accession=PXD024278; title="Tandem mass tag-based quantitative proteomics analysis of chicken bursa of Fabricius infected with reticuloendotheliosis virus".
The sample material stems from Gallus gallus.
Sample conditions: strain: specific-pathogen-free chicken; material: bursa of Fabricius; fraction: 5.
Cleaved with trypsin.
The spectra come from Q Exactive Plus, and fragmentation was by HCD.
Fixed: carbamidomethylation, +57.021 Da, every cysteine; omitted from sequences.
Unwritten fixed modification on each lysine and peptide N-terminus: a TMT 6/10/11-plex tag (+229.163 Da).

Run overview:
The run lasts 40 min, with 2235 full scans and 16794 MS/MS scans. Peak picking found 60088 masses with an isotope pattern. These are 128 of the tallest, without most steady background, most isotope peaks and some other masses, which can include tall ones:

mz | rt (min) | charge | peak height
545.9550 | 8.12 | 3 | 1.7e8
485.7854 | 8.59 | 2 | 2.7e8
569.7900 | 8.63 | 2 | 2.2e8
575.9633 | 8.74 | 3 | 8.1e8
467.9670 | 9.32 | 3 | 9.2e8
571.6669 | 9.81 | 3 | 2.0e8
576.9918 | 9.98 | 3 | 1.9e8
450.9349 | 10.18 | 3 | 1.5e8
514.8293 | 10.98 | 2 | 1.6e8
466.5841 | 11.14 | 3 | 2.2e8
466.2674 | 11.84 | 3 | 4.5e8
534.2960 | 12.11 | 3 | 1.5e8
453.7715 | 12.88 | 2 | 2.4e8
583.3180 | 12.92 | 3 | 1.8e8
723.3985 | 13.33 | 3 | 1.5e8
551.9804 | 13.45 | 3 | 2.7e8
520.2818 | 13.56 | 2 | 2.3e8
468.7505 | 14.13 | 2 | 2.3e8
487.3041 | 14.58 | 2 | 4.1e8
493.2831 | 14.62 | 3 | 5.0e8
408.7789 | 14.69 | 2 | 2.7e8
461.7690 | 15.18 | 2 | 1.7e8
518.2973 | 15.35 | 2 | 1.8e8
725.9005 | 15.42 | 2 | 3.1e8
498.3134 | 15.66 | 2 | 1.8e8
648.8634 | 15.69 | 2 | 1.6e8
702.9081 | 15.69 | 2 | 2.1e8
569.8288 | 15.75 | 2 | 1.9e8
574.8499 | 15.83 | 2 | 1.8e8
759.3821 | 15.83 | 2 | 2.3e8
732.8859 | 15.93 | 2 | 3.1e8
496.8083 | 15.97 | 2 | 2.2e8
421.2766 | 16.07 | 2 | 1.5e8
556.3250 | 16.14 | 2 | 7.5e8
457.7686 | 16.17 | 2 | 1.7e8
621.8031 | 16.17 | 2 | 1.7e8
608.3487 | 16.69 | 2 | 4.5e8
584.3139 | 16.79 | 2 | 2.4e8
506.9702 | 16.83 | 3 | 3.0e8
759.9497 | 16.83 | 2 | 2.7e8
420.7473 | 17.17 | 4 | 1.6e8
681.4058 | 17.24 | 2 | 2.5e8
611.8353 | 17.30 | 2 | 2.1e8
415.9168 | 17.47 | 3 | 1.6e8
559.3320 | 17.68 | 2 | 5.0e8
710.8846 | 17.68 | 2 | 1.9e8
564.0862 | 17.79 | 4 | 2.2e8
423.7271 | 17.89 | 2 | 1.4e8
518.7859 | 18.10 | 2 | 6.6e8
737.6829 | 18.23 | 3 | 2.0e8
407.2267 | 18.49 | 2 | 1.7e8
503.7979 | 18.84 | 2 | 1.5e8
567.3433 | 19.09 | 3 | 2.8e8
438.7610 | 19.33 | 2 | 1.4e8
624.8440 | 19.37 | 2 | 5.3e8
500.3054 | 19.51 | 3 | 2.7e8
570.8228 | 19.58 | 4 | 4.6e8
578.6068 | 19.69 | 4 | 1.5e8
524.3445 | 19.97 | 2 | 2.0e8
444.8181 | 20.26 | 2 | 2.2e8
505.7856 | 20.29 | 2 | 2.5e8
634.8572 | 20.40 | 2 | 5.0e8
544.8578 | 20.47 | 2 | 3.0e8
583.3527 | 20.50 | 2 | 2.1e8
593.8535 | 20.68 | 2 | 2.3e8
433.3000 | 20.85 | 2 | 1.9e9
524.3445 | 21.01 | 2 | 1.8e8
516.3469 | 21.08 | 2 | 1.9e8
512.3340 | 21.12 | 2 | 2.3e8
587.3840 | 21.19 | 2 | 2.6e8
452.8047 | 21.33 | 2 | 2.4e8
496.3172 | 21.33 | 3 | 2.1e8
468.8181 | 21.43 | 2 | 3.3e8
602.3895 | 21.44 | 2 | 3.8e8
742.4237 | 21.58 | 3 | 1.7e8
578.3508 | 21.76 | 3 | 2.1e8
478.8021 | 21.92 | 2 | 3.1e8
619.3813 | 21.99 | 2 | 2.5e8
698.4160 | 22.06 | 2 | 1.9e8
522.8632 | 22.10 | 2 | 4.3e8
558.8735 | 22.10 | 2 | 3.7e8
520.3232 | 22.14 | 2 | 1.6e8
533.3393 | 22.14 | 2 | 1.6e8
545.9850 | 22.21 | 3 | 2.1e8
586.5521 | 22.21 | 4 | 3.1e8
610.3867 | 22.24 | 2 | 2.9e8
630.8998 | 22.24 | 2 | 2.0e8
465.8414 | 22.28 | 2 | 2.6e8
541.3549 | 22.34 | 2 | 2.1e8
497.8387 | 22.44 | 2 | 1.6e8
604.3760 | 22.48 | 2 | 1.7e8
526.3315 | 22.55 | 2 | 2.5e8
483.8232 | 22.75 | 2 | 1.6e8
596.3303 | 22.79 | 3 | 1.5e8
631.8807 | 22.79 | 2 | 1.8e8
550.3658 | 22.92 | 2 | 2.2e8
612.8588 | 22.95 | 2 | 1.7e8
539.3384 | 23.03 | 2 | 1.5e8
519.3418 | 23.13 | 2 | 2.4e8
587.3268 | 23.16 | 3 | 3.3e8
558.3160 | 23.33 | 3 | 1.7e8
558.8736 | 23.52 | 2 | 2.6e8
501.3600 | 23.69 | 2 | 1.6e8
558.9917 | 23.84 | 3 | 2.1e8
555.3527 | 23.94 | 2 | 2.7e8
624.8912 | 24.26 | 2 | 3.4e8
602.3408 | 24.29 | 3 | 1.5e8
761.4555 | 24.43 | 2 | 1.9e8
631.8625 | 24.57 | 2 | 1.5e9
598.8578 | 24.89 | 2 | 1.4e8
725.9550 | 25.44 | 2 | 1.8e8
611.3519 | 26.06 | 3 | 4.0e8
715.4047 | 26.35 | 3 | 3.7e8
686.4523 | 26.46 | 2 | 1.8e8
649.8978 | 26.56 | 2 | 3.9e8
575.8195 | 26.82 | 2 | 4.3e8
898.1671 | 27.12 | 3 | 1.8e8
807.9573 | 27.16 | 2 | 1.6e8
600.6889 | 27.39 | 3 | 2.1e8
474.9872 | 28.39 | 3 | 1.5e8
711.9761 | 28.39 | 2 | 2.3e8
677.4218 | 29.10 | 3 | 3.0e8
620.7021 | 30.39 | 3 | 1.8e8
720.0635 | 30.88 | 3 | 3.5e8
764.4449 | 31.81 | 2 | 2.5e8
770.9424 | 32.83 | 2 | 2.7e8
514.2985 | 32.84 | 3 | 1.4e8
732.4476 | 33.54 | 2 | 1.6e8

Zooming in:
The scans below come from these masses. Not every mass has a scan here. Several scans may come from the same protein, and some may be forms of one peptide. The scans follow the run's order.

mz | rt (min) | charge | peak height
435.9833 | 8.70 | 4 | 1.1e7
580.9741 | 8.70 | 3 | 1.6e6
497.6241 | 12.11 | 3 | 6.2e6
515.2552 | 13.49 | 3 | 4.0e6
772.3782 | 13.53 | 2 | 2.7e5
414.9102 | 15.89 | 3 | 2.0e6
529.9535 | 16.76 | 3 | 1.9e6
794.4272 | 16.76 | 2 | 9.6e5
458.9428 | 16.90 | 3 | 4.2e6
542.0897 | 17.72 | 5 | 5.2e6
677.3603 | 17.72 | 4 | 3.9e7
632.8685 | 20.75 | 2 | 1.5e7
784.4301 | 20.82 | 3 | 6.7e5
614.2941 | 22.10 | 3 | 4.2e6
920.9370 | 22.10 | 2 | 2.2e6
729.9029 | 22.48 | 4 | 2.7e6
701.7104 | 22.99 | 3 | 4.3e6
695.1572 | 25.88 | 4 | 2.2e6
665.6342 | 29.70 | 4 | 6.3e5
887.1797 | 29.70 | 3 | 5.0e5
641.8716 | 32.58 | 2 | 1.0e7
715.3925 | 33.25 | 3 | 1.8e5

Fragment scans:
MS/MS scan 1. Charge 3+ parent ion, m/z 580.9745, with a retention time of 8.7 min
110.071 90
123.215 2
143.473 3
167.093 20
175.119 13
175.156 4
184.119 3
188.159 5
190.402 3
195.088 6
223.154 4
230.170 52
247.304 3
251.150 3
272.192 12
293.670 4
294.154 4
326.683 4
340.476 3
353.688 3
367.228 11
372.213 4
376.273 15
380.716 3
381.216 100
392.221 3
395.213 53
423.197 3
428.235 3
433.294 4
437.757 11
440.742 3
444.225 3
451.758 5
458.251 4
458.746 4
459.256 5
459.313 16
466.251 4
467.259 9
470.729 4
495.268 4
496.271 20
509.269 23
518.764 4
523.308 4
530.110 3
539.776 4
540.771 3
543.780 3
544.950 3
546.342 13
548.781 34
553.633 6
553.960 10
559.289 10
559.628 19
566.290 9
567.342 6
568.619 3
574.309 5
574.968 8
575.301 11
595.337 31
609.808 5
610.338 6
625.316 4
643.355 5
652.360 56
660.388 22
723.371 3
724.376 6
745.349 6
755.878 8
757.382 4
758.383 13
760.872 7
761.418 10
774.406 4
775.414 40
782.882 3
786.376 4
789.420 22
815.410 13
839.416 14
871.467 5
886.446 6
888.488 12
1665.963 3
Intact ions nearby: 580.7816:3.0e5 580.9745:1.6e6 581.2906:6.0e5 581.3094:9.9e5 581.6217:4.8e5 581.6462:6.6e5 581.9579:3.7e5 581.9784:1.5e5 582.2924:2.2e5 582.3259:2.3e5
Possible sequences:
1) HEVGHIDNSM[+15.9949]K | confident
Protein: Endoplasmic reticulum-Golgi intermediate compartment protein (ERGIC1, A0A8V0Y0C2)
Annotated peaks: 110.071: immonium H, 184.119: b1 2+, 230.170: cleaved tag, 294.154: internal-VGH, 326.683: b4 2+, 353.688: y4-H2O 2+, 367.228: b1, 376.273: y1, 395.213: b5 2+, 423.197: internal-EVGH, 451.758: b6 2+, 459.313: y2-CH4SO, 496.271: b2, 509.269: b7 2+, 523.308: y2, 546.342: y3-CH4SO, 566.290: b8 2+, 567.342: a3, 574.968: precursor-H2O 3+, 575.301: precursor-NH3 3+, 595.337: b3, 609.808: b9 2+, 610.338: y3, 652.360: b4, 660.388: y4-CH4SO, 724.376: y4, 775.414: y5-CH4SO, 789.420: b5, 839.416: y5

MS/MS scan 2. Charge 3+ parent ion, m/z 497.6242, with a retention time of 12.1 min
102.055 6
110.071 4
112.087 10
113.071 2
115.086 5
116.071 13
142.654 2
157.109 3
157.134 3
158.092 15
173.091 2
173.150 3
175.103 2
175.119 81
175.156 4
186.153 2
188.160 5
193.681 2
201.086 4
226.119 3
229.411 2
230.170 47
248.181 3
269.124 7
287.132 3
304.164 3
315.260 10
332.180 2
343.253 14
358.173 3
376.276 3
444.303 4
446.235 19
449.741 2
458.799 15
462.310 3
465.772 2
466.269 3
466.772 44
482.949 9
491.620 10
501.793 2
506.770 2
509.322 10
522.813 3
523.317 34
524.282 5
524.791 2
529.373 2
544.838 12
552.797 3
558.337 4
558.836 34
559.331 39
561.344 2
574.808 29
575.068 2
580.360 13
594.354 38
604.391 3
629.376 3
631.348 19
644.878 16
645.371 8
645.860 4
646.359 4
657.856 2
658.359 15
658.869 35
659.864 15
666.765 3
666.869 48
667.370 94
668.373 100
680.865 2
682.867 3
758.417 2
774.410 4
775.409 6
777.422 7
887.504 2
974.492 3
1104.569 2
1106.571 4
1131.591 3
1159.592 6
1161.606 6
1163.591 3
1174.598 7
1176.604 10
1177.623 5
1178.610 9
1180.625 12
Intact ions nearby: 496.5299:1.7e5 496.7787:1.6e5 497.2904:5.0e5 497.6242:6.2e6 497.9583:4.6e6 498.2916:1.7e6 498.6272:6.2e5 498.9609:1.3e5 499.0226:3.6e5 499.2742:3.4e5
Possible sequences:
1) ITDKEAAER | confident
Protein: Regulation of nuclear pre-mRNA domain containing 1B (RPRD1B, A0A8V0YTG0)
Annotated peaks: 102.055: immonium E, 112.087: immonium R-NH3, 157.109: y1-H2O, 158.092: y1-NH3, 173.091: internal-EA-CO, 175.119: y1, 201.086: internal-EA, 230.170: cleaved tag, 287.132: y2-NH3, 304.164: y2, 315.260: a1, 343.253: b1, 358.173: y3-NH3, 444.303: b2, 446.235: y4, 458.799: b4 2+, 466.772: y6 2+, 491.620: precursor-H2O 3+, 523.317: b5 2+, 524.282: y7 2+, 558.836: b6 2+, 559.331: b3, 574.808: y8 2+, 594.354: b7 2+, 658.869: b8 2+, 1131.591: y8-NH3

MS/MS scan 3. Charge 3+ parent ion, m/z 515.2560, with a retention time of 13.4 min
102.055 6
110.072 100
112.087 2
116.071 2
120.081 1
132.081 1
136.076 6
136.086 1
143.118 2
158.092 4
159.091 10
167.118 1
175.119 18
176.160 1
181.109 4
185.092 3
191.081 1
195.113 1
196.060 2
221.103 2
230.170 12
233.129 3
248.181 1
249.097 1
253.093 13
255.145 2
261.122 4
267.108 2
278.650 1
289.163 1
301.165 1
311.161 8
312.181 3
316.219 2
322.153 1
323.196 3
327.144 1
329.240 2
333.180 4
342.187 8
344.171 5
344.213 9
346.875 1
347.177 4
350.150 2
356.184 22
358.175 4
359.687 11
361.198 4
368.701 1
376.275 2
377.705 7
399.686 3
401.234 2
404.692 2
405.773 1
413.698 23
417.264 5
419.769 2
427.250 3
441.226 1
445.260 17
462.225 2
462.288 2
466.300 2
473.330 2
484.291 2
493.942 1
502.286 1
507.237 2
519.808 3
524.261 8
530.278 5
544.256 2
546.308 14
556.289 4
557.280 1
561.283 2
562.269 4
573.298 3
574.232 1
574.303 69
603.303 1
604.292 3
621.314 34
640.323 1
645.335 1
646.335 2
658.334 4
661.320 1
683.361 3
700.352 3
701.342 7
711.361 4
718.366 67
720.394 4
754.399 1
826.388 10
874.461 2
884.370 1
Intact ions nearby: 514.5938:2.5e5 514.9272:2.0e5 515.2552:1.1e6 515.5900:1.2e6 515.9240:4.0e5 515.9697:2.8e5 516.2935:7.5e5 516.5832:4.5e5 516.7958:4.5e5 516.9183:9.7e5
Possible sequences:
1) NTEHDPPYWR | confident
Protein: Mannosyl-oligosaccharide glucosidase (MOGS, A0A8V0XKB2)
Annotated peaks: 102.055: immonium E, 110.072: immonium H, 112.087: immonium R-NH3, 136.076: immonium Y, 158.092: y1-NH3, 159.091: immonium W, 167.118: internal-PP-CO, 175.119: y1, 195.113: internal-PP, 230.170: cleaved tag, 233.129: internal-PY-CO, 249.097: internal-EH-H2O, 253.093: internal-HD, 261.122: internal-PY, 267.108: internal-EH, 311.161: y4 2+, 316.219: a1, 322.153: internal-YW-CO, 344.171: y2-NH3, 344.213: b1, 347.177: b4-H2O 2+, 350.150: internal-YW, 356.184: b4 2+, 358.175: internal-PPY, 359.687: y5 2+, 361.198: y2, 404.692: b5-H2O 2+, 413.698: b5 2+, 417.264: a2, 427.250: b2-H2O, 445.260: b2, 462.225: b6 2+, 507.237: y3-NH3, 524.261: y3, 544.256: internal-PPYW, 546.308: a3, 556.289: b3-H2O, 557.280: b3-NH3, 574.303: b3, 603.303: y4-H2O, 604.292: y4-NH3, 621.314: y4, 701.342: y5-NH3, 711.361: b4, 718.366: y5, 826.388: b5

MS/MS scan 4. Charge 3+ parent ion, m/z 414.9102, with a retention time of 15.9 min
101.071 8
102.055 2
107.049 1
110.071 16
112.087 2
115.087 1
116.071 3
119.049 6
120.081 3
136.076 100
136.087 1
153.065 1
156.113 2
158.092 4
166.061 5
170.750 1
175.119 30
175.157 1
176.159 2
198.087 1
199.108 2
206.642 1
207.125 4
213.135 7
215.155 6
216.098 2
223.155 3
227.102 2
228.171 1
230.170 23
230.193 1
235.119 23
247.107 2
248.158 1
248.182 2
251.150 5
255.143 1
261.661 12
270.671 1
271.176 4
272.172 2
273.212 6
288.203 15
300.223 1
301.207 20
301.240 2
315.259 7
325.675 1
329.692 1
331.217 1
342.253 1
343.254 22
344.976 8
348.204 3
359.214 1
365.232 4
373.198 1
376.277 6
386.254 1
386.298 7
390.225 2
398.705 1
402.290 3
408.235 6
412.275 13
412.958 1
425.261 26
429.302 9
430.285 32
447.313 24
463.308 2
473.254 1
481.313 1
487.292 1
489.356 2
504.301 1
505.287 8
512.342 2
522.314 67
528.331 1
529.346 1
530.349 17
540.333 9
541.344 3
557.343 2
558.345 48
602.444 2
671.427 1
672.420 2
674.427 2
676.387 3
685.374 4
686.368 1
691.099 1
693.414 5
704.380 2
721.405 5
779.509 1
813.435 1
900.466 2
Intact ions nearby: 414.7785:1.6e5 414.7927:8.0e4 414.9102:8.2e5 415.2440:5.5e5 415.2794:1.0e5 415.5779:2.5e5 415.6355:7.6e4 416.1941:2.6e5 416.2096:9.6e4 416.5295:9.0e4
Possible sequences:
1) LSQYPHLR | confident
Protein: Dynamin-1 (DNM1, A0A8V1ACG4)
Annotated peaks: 101.071: immonium Q, 110.071: immonium H, 112.087: immonium R-NH3, 136.076: immonium Y, 158.092: y1-NH3, 175.119: y1, 198.087: internal-SQ-H2O, 207.125: internal-PH-CO, 213.135: y3 2+, 216.098: internal-SQ, 223.155: internal-HL-CO, 230.170: cleaved tag, 235.119: internal-PH, 251.150: internal-HL, 261.661: y4 2+, 271.176: y2-NH3, 288.203: y2, 315.259: a1, 343.254: b1, 348.204: internal-PHL, 398.705: y6-NH3 2+, 402.290: a2, 408.235: y3-NH3, 412.275: b2-H2O, 425.261: y3, 430.285: b2, 504.301: y4-H2O, 505.287: y4-NH3, 522.314: y4, 530.349: a3, 540.333: b3-H2O, 558.345: b3, 685.374: y5, 693.414: a4, 704.380: b4-NH3, 721.405: b4, 813.435: y6, 900.466: y7

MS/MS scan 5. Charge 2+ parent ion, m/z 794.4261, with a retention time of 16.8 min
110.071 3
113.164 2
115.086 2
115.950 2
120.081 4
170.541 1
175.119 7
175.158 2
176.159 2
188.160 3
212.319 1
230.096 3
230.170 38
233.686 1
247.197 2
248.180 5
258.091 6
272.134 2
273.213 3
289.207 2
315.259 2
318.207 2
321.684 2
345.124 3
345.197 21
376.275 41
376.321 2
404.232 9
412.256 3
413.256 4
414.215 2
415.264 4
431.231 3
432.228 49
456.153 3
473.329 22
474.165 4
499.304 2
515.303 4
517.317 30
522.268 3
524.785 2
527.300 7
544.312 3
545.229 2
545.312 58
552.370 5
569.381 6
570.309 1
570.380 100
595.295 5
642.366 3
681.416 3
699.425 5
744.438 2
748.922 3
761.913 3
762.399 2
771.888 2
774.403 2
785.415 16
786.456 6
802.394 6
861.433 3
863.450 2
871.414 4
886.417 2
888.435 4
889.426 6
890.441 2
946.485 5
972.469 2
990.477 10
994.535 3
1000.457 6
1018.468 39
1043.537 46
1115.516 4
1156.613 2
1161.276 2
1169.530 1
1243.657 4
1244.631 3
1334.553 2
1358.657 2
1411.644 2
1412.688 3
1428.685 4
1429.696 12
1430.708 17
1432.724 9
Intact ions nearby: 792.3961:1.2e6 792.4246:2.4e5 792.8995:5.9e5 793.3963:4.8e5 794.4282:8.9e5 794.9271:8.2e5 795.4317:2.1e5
Possible sequences:
1) DSLPCSEPPK | confident
Protein: PDZ and LIM domain protein 7 (PDLIM7, Q679P3)
Annotated peaks: 230.096: internal-PC-CO, 230.170: cleaved tag, 258.091: internal-PC, 345.124: internal-PCS, 345.197: b1, 376.275: y1, 404.232: a2, 414.215: b2-H2O, 432.228: b2, 473.329: y2, 474.165: internal-PCSE, 517.317: a3, 522.268: y7 2+, 527.300: b3-H2O, 545.312: b3, 552.370: y3-H2O, 570.380: y3, 642.366: b4, 681.416: y4-H2O, 699.425: y4, 774.403: a5, 785.415: precursor-H2O 2+, 786.456: y5, 802.394: b5, 861.433: a6, 871.414: b6-H2O, 889.426: b6, 946.485: y6, 990.477: a7, 1000.457: b7-H2O, 1018.468: b7, 1043.537: y7, 1115.516: b8, 1156.613: y8, 1243.657: y9

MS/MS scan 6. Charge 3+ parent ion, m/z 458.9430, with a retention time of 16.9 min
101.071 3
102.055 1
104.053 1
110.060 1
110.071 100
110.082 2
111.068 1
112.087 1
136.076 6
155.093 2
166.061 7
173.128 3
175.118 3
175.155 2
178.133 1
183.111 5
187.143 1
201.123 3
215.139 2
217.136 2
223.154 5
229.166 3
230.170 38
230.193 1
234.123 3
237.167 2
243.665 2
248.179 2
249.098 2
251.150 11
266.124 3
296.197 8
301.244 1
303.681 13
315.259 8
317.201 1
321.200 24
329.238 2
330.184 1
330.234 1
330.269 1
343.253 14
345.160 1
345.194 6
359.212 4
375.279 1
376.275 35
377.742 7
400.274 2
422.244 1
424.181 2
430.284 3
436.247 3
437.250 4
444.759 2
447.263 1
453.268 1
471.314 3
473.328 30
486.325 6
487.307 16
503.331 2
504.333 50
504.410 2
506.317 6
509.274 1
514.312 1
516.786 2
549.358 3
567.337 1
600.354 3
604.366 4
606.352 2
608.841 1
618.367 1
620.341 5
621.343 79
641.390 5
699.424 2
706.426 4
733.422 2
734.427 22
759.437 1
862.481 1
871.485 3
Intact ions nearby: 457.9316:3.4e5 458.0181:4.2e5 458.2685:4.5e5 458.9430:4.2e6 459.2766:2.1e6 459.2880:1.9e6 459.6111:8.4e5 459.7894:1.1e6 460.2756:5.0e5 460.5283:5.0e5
Possible sequences:
1) IYDLHQK | confident
Protein: Receptor-type tyrosine-protein phosphatase C (PTPRC, A0A8V0YFC8)
Annotated peaks: 101.071: immonium Q, 110.071: immonium H, 136.076: immonium Y, 223.154: internal-LH-CO, 230.170: cleaved tag, 251.150: internal-LH, 266.124: internal-HQ, 315.259: a1, 321.200: y3 2+, 343.253: b1, 376.275: y1, 377.742: y4 2+, 436.247: b5 2+, 453.268: precursor-NH3 3+, 486.325: y2-H2O, 487.307: y2-NH3, 504.333: y2, 506.317: b2, 516.786: y6 2+, 621.343: b3, 641.390: y3, 734.427: b4, 871.485: b5

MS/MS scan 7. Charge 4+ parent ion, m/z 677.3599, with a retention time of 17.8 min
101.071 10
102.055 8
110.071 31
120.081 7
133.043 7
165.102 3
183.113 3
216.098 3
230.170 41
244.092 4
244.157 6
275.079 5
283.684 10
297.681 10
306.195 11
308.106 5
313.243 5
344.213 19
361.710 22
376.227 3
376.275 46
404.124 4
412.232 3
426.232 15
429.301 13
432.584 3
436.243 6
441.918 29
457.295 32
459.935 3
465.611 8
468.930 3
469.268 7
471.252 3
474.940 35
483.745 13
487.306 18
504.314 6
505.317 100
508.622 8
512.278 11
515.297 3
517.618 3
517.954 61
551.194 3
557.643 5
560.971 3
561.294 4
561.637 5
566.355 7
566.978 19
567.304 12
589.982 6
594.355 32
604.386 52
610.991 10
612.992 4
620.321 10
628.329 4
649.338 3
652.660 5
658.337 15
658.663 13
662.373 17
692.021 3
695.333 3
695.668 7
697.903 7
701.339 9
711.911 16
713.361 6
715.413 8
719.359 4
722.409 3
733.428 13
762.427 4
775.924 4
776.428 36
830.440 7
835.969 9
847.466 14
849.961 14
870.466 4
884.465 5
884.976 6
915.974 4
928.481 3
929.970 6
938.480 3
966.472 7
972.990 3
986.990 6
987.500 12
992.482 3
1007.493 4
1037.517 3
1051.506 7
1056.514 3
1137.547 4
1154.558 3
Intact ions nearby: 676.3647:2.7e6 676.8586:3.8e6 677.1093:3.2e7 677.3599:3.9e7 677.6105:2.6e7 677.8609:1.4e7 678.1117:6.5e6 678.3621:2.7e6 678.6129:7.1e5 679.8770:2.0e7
Possible sequences:
1) NIHQEDKVEFCNEVEK with an M+1 precursor | confident
Protein: Receptor-type tyrosine-protein phosphatase C (PTPRC, A0A8V0YFC8)
Annotated peaks: 101.071: immonium Q, 102.055: immonium E, 110.071: immonium H, 120.081: immonium F, 133.043: immonium C(cam), 216.098: internal-NE-CO, 230.170: cleaved tag, 244.092: internal-NE, 244.157: y2-H2O 2+, 275.079: internal-CN, 297.681: b3 2+, 308.106: internal-FC, 344.213: b1, 361.710: b4 2+, 376.275: y1, 404.124: internal-CNE, 426.232: b5 2+, 429.301: a2, 441.918: b7 3+, 457.295: b2, 474.940: b8 3+, 483.745: b6 2+, 487.306: y2-H2O, 505.317: y2, 517.954: b9 3+, 551.194: internal-EFCN, 566.355: a3, 566.978: b10 3+, 594.355: b3, 604.386: y3, 620.321: b11 3+, 658.337: b12 3+, 662.373: b7 2+, 711.911: b8 2+, 715.413: y4-H2O, 722.409: b4, 733.428: y4, 776.428: b9 2+, 830.440: y5-NH3, 847.466: y5, 849.961: b10 2+, 870.466: y10 2+, 929.970: b11 2+, 966.472: b6, 986.990: b12 2+, 987.500: b12 2+ 13C, 1007.493: y6, 1051.506: b13 2+, 1137.547: y7-NH3, 1154.558: y7

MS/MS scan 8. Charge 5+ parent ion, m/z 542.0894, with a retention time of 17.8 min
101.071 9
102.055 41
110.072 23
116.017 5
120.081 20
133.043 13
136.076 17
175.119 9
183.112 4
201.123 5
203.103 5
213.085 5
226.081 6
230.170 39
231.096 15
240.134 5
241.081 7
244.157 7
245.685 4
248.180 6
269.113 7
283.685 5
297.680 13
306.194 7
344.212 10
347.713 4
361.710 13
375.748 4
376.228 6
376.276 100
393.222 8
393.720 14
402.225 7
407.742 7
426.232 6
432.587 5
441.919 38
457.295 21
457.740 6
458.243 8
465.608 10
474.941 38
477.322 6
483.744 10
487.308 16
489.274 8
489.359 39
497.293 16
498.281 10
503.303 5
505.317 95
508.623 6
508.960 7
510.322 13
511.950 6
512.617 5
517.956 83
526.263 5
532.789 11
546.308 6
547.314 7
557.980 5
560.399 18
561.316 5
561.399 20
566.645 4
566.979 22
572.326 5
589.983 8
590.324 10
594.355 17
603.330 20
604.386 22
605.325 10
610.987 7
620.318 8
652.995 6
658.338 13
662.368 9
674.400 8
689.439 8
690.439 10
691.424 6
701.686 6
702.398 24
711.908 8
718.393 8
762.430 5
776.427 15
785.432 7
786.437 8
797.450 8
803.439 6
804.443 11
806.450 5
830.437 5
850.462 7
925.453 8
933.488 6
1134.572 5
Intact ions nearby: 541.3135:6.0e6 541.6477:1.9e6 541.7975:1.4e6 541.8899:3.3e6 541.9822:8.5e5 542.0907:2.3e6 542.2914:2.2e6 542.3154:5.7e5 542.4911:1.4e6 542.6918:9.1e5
Possible sequences:
1) NIHQEDKVEFCNEVEK with an M+1 precursor | confident
Protein: Receptor-type tyrosine-protein phosphatase C (PTPRC, A0A8V0YFC8)
Annotated peaks: 101.071: immonium Q, 102.055: immonium E, 110.072: immonium H, 120.081: immonium F, 133.043: immonium C(cam), 230.170: cleaved tag, 244.157: y2-H2O 2+, 297.680: b3 2+, 344.212: b1, 361.710: b4 2+, 376.276: y1, 426.232: b5 2+, 441.919: b7 3+, 457.295: b2, 474.941: b8 3+, 483.744: b6 2+, 487.308: y2-H2O, 505.317: y2, 517.956: b9 3+, 566.979: b10 3+, 594.355: b3, 604.386: y3, 620.318: b11 3+, 658.338: b12 3+, 662.368: b7 2+, 711.908: b8 2+, 776.427: b9 2+, 830.437: y5-NH3

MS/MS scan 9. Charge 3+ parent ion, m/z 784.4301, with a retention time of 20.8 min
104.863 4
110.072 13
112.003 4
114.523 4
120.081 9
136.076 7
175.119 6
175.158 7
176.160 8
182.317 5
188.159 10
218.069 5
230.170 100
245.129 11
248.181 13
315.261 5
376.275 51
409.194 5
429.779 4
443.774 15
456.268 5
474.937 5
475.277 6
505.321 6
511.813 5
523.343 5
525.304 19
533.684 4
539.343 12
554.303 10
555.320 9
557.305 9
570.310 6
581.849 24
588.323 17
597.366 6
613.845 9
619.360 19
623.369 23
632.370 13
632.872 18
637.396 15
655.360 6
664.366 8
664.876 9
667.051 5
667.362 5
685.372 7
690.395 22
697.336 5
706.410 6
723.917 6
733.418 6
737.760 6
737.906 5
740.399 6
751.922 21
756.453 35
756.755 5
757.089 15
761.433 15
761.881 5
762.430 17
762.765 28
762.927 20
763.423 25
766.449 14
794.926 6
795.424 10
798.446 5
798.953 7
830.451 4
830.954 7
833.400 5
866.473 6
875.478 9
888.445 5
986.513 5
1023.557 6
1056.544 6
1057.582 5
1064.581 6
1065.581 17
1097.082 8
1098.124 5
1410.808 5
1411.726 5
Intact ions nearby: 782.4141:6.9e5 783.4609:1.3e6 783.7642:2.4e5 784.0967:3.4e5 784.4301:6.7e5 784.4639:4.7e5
Possible sequences:
1) M[+15.9949]KSEYLTFNAANEK with an M+2 precursor | confident
Protein: Lymphocyte antigen 75 (LY75, A0A8V0ZHS7)
Annotated peaks: 120.081: immonium F, 136.076: immonium Y, 230.170: cleaved tag, 376.275: y1, 505.321: y2, 557.305: b5 2+, 613.845: b6 2+, 619.360: y3, 655.360: b7-H2O 2+, 664.366: b7 2+, 690.395: y4, 737.906: b8 2+, 761.433: y5, 762.430: precursor-CH4SO 3+, 762.765: precursor-CH4SO 3+ 13C, 794.926: b9 2+, 795.424: b9 2+ 13C, 830.451: b10 2+, 830.954: b10 2+ 13C, 875.478: y6, 1410.808: b8-CH4SO

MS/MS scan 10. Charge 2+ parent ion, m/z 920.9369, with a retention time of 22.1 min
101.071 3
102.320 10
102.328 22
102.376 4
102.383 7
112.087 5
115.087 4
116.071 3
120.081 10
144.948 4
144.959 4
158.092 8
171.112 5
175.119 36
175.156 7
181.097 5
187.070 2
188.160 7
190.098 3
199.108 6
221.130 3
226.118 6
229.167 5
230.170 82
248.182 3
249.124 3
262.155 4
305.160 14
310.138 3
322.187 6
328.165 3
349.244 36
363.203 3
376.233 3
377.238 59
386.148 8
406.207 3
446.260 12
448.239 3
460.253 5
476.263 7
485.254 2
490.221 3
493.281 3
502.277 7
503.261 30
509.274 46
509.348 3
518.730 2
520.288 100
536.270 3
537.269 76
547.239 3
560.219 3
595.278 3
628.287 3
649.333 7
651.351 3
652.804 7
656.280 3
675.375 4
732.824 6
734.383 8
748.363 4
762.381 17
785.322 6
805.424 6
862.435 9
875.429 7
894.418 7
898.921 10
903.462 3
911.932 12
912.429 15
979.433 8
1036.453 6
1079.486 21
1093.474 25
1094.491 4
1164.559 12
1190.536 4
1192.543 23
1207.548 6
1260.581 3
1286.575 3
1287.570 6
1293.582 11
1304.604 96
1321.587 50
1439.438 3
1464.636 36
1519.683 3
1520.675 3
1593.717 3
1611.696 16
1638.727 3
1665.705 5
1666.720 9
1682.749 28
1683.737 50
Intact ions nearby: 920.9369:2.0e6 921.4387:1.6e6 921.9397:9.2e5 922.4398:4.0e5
Possible sequences:
1) FCPQCGGGVEPTFR | confident
Protein: VRK serine/threonine kinase 3 (VRK3, A0A8V0Z9B7)
Annotated peaks: 101.071: immonium Q, 112.087: immonium R-NH3, 120.081: immonium F, 158.092: y1-NH3, 171.112: internal-PT-CO, 175.119: y1, 181.097: internal-PT-H2O, 199.108: internal-PT, 221.130: internal-TF-CO, 226.118: internal-PQ, 230.170: cleaved tag, 249.124: internal-TF, 305.160: y2-NH3, 322.187: y2, 349.244: a1, 377.238: b1, 386.148: internal-CPQ, 406.207: y3-NH3, 502.277: y4-H2O, 503.261: y4-NH3, 509.274: a2, 520.288: y4, 537.269: b2, 595.278: y11-H2O 2+, 649.333: y5, 652.804: y12 2+, 732.824: y13 2+, 734.383: a4, 762.381: b4, 805.424: y7, 862.435: y8, 911.932: precursor-H2O 2+, 912.429: precursor-NH3 2+, 979.433: b6, 1036.453: b7, 1079.486: y10, 1093.474: b8, 1190.536: y11-NH3, 1192.543: b9, 1207.548: y11, 1287.570: y12-NH3, 1293.582: a10, 1304.604: y12, 1321.587: b10, 1464.636: y13, 1519.683: b12, 1520.675: b12 13C

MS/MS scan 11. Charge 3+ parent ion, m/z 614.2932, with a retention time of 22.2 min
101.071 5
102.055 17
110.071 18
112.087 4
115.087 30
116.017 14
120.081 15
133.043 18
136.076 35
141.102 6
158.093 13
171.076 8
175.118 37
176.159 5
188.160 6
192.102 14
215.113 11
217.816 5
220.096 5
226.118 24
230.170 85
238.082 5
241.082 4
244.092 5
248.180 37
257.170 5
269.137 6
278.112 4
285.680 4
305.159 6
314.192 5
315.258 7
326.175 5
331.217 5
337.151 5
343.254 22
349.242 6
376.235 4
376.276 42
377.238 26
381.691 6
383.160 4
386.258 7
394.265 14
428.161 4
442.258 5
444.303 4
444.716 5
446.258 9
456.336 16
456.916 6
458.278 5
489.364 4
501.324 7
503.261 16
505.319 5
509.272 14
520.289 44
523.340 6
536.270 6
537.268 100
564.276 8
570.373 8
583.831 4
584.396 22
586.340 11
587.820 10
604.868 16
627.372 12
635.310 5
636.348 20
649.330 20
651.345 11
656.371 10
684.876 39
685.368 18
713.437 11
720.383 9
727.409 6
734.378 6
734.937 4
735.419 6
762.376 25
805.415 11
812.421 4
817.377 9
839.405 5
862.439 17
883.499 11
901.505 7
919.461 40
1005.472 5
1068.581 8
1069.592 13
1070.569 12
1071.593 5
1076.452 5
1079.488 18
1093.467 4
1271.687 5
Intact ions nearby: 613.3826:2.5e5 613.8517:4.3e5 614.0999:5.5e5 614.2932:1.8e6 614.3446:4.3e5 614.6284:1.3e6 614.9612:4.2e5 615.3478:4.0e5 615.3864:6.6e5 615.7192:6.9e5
The same neutral mass as scan 10, in a different charge state and at about the same time. Shared peaks include that scan's b4, b8, y1, y4, y5, y7, y8 and y10.
Possible sequences:
1) FCPQCGGGVEPTFR | confident
Protein: VRK serine/threonine kinase 3 (VRK3, A0A8V0Z9B7)
Annotated peaks: 101.071: immonium Q, 102.055: immonium E, 112.087: immonium R-NH3, 120.081: immonium F, 133.043: immonium C(cam), 158.093: y1-NH3, 175.118: y1, 230.170: cleaved tag, 305.159: y2-NH3, 349.242: a1, 377.238: b1, 503.261: y4-NH3, 509.272: a2, 520.289: y4, 537.268: b2, 649.330: y5, 762.376: b4, 805.415: y7, 862.439: y8, 919.461: y9, 1076.452: b8-NH3, 1079.488: y10, 1093.467: b8

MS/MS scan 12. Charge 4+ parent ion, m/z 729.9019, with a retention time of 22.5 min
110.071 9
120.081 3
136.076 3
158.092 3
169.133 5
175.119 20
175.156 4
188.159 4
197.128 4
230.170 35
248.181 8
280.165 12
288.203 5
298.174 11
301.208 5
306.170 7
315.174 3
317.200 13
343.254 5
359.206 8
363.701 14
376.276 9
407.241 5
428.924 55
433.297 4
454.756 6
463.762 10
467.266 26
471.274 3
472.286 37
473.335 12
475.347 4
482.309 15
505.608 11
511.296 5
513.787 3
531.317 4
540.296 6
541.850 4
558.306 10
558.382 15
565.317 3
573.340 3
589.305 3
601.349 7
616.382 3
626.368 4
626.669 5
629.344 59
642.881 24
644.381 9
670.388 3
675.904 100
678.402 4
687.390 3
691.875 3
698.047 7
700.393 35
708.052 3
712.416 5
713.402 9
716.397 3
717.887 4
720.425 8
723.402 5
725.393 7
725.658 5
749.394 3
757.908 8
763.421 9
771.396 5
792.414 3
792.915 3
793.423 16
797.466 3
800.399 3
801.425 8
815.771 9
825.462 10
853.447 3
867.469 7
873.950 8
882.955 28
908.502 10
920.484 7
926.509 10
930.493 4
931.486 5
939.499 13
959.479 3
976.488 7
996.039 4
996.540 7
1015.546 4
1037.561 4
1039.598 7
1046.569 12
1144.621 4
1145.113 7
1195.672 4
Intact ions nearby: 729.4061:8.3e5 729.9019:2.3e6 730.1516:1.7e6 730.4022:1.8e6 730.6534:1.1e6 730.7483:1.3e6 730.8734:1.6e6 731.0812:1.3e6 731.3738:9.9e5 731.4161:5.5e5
Possible sequences:
1) SPGSAPVTLIYSN[+0.9840]DKRPSDIPSR | confident
Protein: Ig-like domain-containing protein (A0A8V1A3B5)
Annotated peaks: 136.076: immonium Y, 158.092: y1-NH3, 169.133: internal-PV-CO, 175.119: y1, 197.128: internal-PV, 230.170: cleaved tag, 280.165: internal-PVT-H2O, 298.174: internal-PVT, 317.200: b1, 359.206: y3, 428.924: y9 3+, 467.266: y10 3+, 471.274: b3, 472.286: y4, 505.608: y11 3+, 540.296: b4-H2O, 558.306: b4, 601.349: a5, 626.669: y14 3+, 629.344: b5, 642.881: y9 2+, 691.875: y10-NH3 2+, 698.047: y16 3+, 700.393: y10 2+, 725.393: precursor-H2O 4+, 749.394: y11-NH3 2+, 757.908: y11 2+, 763.421: y18 3+, 771.396: y7, 792.414: y12-H2O 2+, 792.915: y12-NH3 2+, 797.466: a7, 801.425: y12 2+, 815.771: b19 3+, 825.462: b7, 867.469: y22 3+, 873.950: y13-H2O 2+, 882.955: y13 2+, 908.502: b8-H2O, 926.509: b8, 930.493: y14-H2O 2+, 939.499: y14 2+, 996.039: y15 2+, 996.540: y15 2+ 13C, 1037.561: y16-H2O 2+, 1039.598: b9, 1046.569: y16 2+, 1144.621: y18 2+, 1145.113: y18 2+ 13C

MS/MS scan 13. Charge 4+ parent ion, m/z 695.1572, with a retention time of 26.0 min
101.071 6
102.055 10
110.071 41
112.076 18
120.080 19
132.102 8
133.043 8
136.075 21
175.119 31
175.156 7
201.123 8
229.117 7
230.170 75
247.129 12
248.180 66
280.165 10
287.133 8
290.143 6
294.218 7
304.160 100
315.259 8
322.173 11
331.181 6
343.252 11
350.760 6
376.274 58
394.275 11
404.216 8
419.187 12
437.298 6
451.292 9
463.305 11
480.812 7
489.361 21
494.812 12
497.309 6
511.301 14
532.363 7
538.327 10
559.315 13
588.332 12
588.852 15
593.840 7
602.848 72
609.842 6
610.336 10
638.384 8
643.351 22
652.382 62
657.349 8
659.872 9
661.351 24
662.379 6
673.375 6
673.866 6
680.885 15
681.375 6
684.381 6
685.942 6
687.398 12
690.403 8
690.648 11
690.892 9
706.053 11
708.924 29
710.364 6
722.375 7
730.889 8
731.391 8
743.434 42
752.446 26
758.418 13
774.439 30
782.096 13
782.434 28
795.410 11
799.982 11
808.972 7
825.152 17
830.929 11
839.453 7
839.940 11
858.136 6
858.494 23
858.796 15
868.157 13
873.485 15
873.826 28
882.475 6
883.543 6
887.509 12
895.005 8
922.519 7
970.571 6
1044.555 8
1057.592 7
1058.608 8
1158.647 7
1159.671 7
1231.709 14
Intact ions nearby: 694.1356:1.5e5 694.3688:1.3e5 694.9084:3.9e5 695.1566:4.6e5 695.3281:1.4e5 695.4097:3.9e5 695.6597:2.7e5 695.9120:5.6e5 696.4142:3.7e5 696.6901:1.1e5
Possible sequences:
1) KLSNSSEVISLVAVKDDER with an M+1 precursor | confident
Protein: Receptor-type tyrosine-protein phosphatase C (PTPRC, A0A8V0YFC8)
Annotated peaks: 102.055: immonium E, 175.119: y1, 230.170: cleaved tag, 287.133: y2-NH3, 294.218: b1 2+, 304.160: y2, 350.760: b2 2+, 394.275: b3 2+, 419.187: y3, 451.292: b4 2+, 494.812: b5 2+, 538.327: b6 2+, 593.840: b7-H2O 2+, 602.848: b7 2+, 652.382: b8 2+, 680.885: y10 2+, 690.403: precursor-H2O 4+, 690.648: precursor-NH3 4+, 708.924: b9 2+, 743.434: b10-H2O 2+, 752.446: b10 2+, 799.982: b11-H2O 2+, 825.152: b17 3+, 868.157: b18 3+, 895.005: y14 2+, 1044.555: y7-NH3

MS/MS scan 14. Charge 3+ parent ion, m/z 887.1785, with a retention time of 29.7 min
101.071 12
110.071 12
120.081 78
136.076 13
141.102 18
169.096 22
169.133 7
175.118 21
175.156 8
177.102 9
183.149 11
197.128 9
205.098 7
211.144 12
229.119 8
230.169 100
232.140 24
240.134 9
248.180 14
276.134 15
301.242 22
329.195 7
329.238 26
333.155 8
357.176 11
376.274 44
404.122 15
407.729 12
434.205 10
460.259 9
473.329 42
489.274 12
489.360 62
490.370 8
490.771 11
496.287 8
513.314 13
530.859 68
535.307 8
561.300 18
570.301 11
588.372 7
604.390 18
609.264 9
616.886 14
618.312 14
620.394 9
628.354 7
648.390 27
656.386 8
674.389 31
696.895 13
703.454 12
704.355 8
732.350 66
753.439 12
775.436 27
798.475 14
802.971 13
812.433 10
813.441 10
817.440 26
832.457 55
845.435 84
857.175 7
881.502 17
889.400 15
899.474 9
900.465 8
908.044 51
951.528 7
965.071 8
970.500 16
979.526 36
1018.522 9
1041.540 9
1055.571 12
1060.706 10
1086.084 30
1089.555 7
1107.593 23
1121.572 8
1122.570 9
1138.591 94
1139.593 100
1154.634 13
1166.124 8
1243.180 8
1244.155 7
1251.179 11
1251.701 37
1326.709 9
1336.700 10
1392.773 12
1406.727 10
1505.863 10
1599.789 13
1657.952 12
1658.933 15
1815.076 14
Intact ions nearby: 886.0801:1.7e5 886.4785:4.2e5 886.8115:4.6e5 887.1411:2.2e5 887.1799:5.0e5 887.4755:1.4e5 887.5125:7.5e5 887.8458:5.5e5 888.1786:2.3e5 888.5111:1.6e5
Possible sequences:
1) VCENIPIVLCGN[+0.9840]KVDIK | confident
Protein: GTP-binding nuclear protein Ran (RAN, P42558)
Annotated peaks: 230.169: cleaved tag, 301.242: a1, 329.238: b1, 357.176: internal-ENI, 376.274: y1, 404.122: internal-CEN, 489.274: b2, 489.360: y2, 530.859: y5 2+, 588.372: y6 2+, 604.390: y3, 616.886: y7 2+, 618.312: b3, 696.895: y8 2+, 703.454: y4, 704.355: a4, 732.350: b4, 753.439: y9 2+, 802.971: y10 2+, 817.440: a5, 845.435: b5, 881.502: precursor-NH3 3+, 908.044: y12 2+, 1055.571: b7, 1060.706: y5, 1086.084: b15 2+, 1154.634: b8, 1166.124: y16 2+, 1392.773: y8, 1505.863: y9, 1599.789: b12, 1815.076: y12

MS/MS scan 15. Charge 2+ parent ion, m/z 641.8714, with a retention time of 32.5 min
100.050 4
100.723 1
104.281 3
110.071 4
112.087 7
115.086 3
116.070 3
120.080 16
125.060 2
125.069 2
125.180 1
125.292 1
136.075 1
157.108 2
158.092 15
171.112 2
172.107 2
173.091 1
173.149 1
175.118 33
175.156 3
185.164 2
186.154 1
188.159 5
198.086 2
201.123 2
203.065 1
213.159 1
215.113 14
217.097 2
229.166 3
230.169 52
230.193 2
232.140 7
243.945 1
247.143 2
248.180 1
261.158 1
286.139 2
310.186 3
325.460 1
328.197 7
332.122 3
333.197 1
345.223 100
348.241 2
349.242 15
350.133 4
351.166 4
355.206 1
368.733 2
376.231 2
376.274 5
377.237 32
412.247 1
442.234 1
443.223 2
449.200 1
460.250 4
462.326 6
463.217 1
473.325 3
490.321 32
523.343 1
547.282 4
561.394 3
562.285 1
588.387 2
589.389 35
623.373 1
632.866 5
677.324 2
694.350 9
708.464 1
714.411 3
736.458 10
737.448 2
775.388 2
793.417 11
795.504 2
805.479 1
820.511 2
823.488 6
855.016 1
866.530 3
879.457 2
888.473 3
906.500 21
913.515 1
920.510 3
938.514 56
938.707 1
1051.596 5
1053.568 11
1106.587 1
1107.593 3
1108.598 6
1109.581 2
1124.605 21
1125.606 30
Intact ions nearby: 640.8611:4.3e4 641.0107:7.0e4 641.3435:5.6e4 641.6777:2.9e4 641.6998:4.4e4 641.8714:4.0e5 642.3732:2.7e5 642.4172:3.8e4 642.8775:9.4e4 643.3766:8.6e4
Possible sequences:
1) FLVFSDLGR | confident
Protein: VRK serine/threonine kinase 3 (VRK3, A0A8V0Z9B7)
Annotated peaks: 112.087: immonium R-NH3, 120.080: immonium F, 157.108: y1-H2O, 158.092: y1-NH3, 171.112: internal-LG, 175.118: y1, 185.164: internal-LV-CO, 203.065: internal-SD, 213.159: internal-LV, 215.113: y2-NH3, 230.169: cleaved tag, 232.140: y2, 247.143: internal-VF, 286.139: internal-DLG, 328.197: y3-NH3, 332.122: internal-FSD-H2O, 345.223: y3, 349.242: a1, 350.133: internal-FSD, 377.237: b1, 443.223: y4-NH3, 449.200: internal-VFSD, 460.250: y4, 462.326: a2, 463.217: internal-FSDL, 490.321: b2, 547.282: y5, 561.394: a3, 589.389: b3, 632.866: precursor-H2O 2+, 677.324: y6-NH3, 694.350: y6, 708.464: a4, 736.458: b4, 793.417: y7, 805.479: b5-H2O, 823.488: b5, 906.500: y8, 920.510: b6-H2O, 938.514: b6, 1051.596: b7

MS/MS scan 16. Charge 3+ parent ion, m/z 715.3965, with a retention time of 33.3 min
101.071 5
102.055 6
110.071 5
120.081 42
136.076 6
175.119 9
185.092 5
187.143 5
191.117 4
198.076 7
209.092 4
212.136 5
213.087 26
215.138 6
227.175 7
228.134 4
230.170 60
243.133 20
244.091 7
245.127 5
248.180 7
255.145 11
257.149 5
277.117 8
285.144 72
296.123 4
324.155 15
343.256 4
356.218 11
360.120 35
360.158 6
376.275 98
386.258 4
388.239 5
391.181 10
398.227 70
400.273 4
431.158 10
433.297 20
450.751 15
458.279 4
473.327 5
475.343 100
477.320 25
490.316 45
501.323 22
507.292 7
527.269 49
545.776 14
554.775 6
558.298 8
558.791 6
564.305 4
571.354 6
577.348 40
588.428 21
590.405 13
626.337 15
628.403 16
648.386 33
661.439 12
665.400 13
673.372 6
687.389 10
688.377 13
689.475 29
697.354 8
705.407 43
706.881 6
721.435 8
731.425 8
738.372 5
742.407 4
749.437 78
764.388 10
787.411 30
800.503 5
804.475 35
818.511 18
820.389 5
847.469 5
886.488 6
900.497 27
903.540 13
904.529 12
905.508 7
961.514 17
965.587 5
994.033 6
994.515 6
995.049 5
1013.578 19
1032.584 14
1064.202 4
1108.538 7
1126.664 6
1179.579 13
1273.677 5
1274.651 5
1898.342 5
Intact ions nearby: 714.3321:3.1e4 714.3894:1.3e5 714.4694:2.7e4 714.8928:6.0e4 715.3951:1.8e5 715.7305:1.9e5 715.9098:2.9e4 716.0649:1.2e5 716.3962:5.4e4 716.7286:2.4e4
Possible sequences:
1) TGLFTPDM[+15.9949]AFETIVK | confident
Protein: Dynamin-1 (DNM1, A0A8V1ACG4)
Annotated peaks: 102.055: immonium E, 120.081: immonium F, 230.170: cleaved tag, 360.120: internal-PDM[+15.9949], 376.275: y1, 388.239: b2, 431.158: internal-PDM[+15.9949]A, 473.327: a3, 475.343: y2, 501.323: b3, 588.428: y3, 648.386: b4, 689.475: y4, 731.425: b5-H2O, 749.437: b5, 800.503: y5-H2O, 818.511: y5, 961.514: b7, 965.587: y6, 1108.538: b8, 1179.579: b9
Likely co-fragmented peptide: AVSEGNLLLLNEALTK (3+), giving 400.273: b2, 477.320: y2, 590.405: y3, 661.439: y4, 673.372: b5, 787.411: b6, 900.497: b7, 904.529: y6, 1013.578: b8, 1126.664: b9

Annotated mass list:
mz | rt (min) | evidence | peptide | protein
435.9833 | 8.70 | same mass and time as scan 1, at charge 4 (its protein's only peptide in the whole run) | HEVGHIDNSM[+15.9949]K | ERGIC1 (rests on one peptide)
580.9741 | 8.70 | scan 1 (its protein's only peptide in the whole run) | HEVGHIDNSM[+15.9949]K | ERGIC1 (rests on one peptide)
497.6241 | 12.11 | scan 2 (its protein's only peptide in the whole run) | ITDKEAAER | RPRD1B (rests on one peptide)
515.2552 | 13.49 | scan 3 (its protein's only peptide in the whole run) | NTEHDPPYWR | MOGS (rests on one peptide)
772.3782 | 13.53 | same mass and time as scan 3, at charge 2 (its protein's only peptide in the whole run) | NTEHDPPYWR | MOGS (rests on one peptide)
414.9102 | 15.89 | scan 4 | LSQYPHLR | DNM1
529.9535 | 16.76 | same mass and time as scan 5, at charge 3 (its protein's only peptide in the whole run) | DSLPCSEPPK | PDLIM7 (rests on one peptide)
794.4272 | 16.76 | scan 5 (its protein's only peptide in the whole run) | DSLPCSEPPK | PDLIM7 (rests on one peptide)
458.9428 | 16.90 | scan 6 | IYDLHQK | PTPRC
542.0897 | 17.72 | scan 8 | NIHQEDKVEFCNEVEK with an M+1 precursor | PTPRC
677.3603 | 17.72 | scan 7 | NIHQEDKVEFCNEVEK with an M+1 precursor | PTPRC
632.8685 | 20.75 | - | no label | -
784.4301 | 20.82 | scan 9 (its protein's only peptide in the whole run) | M[+15.9949]KSEYLTFNAANEK with an M+2 precursor | LY75 (rests on one peptide)
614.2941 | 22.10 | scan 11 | FCPQCGGGVEPTFR | VRK3
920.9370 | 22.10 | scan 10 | FCPQCGGGVEPTFR | VRK3
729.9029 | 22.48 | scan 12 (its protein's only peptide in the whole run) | SPGSAPVTLIYSN[+0.9840]DKRPSDIPSR | Ig-like domain-containing protein (A0A8V1A3B5) (rests on one peptide)
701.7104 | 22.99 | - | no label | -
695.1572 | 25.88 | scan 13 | KLSNSSEVISLVAVKDDER with an M+1 precursor | PTPRC
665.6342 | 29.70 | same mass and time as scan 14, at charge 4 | VCENIPIVLCGN[+0.9840]KVDIK | RAN
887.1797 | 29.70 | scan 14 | VCENIPIVLCGN[+0.9840]KVDIK | RAN
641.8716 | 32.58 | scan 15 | FLVFSDLGR | VRK3
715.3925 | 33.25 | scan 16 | TGLFTPDM[+15.9949]AFETIVK | DNM1

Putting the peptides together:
- Scans 4 and 16: 2 peptides of Dynamin-1 (DNM1, A0A8V1ACG4). These scans cover residues 400-414 and 446-453 of its 864 residues.
- Scans 6, 7, 8 and 13: 3 peptides of Receptor-type tyrosine-protein phosphatase C (PTPRC, A0A8V0YFC8). These scans cover residues 533-558 and 1171-1186 of its 1237 residues.
- Scans 10, 11 and 15: 2 peptides of VRK serine/threonine kinase 3 (VRK3, A0A8V0Z9B7). These scans cover residues 45-58 and 236-244 of its 453 residues.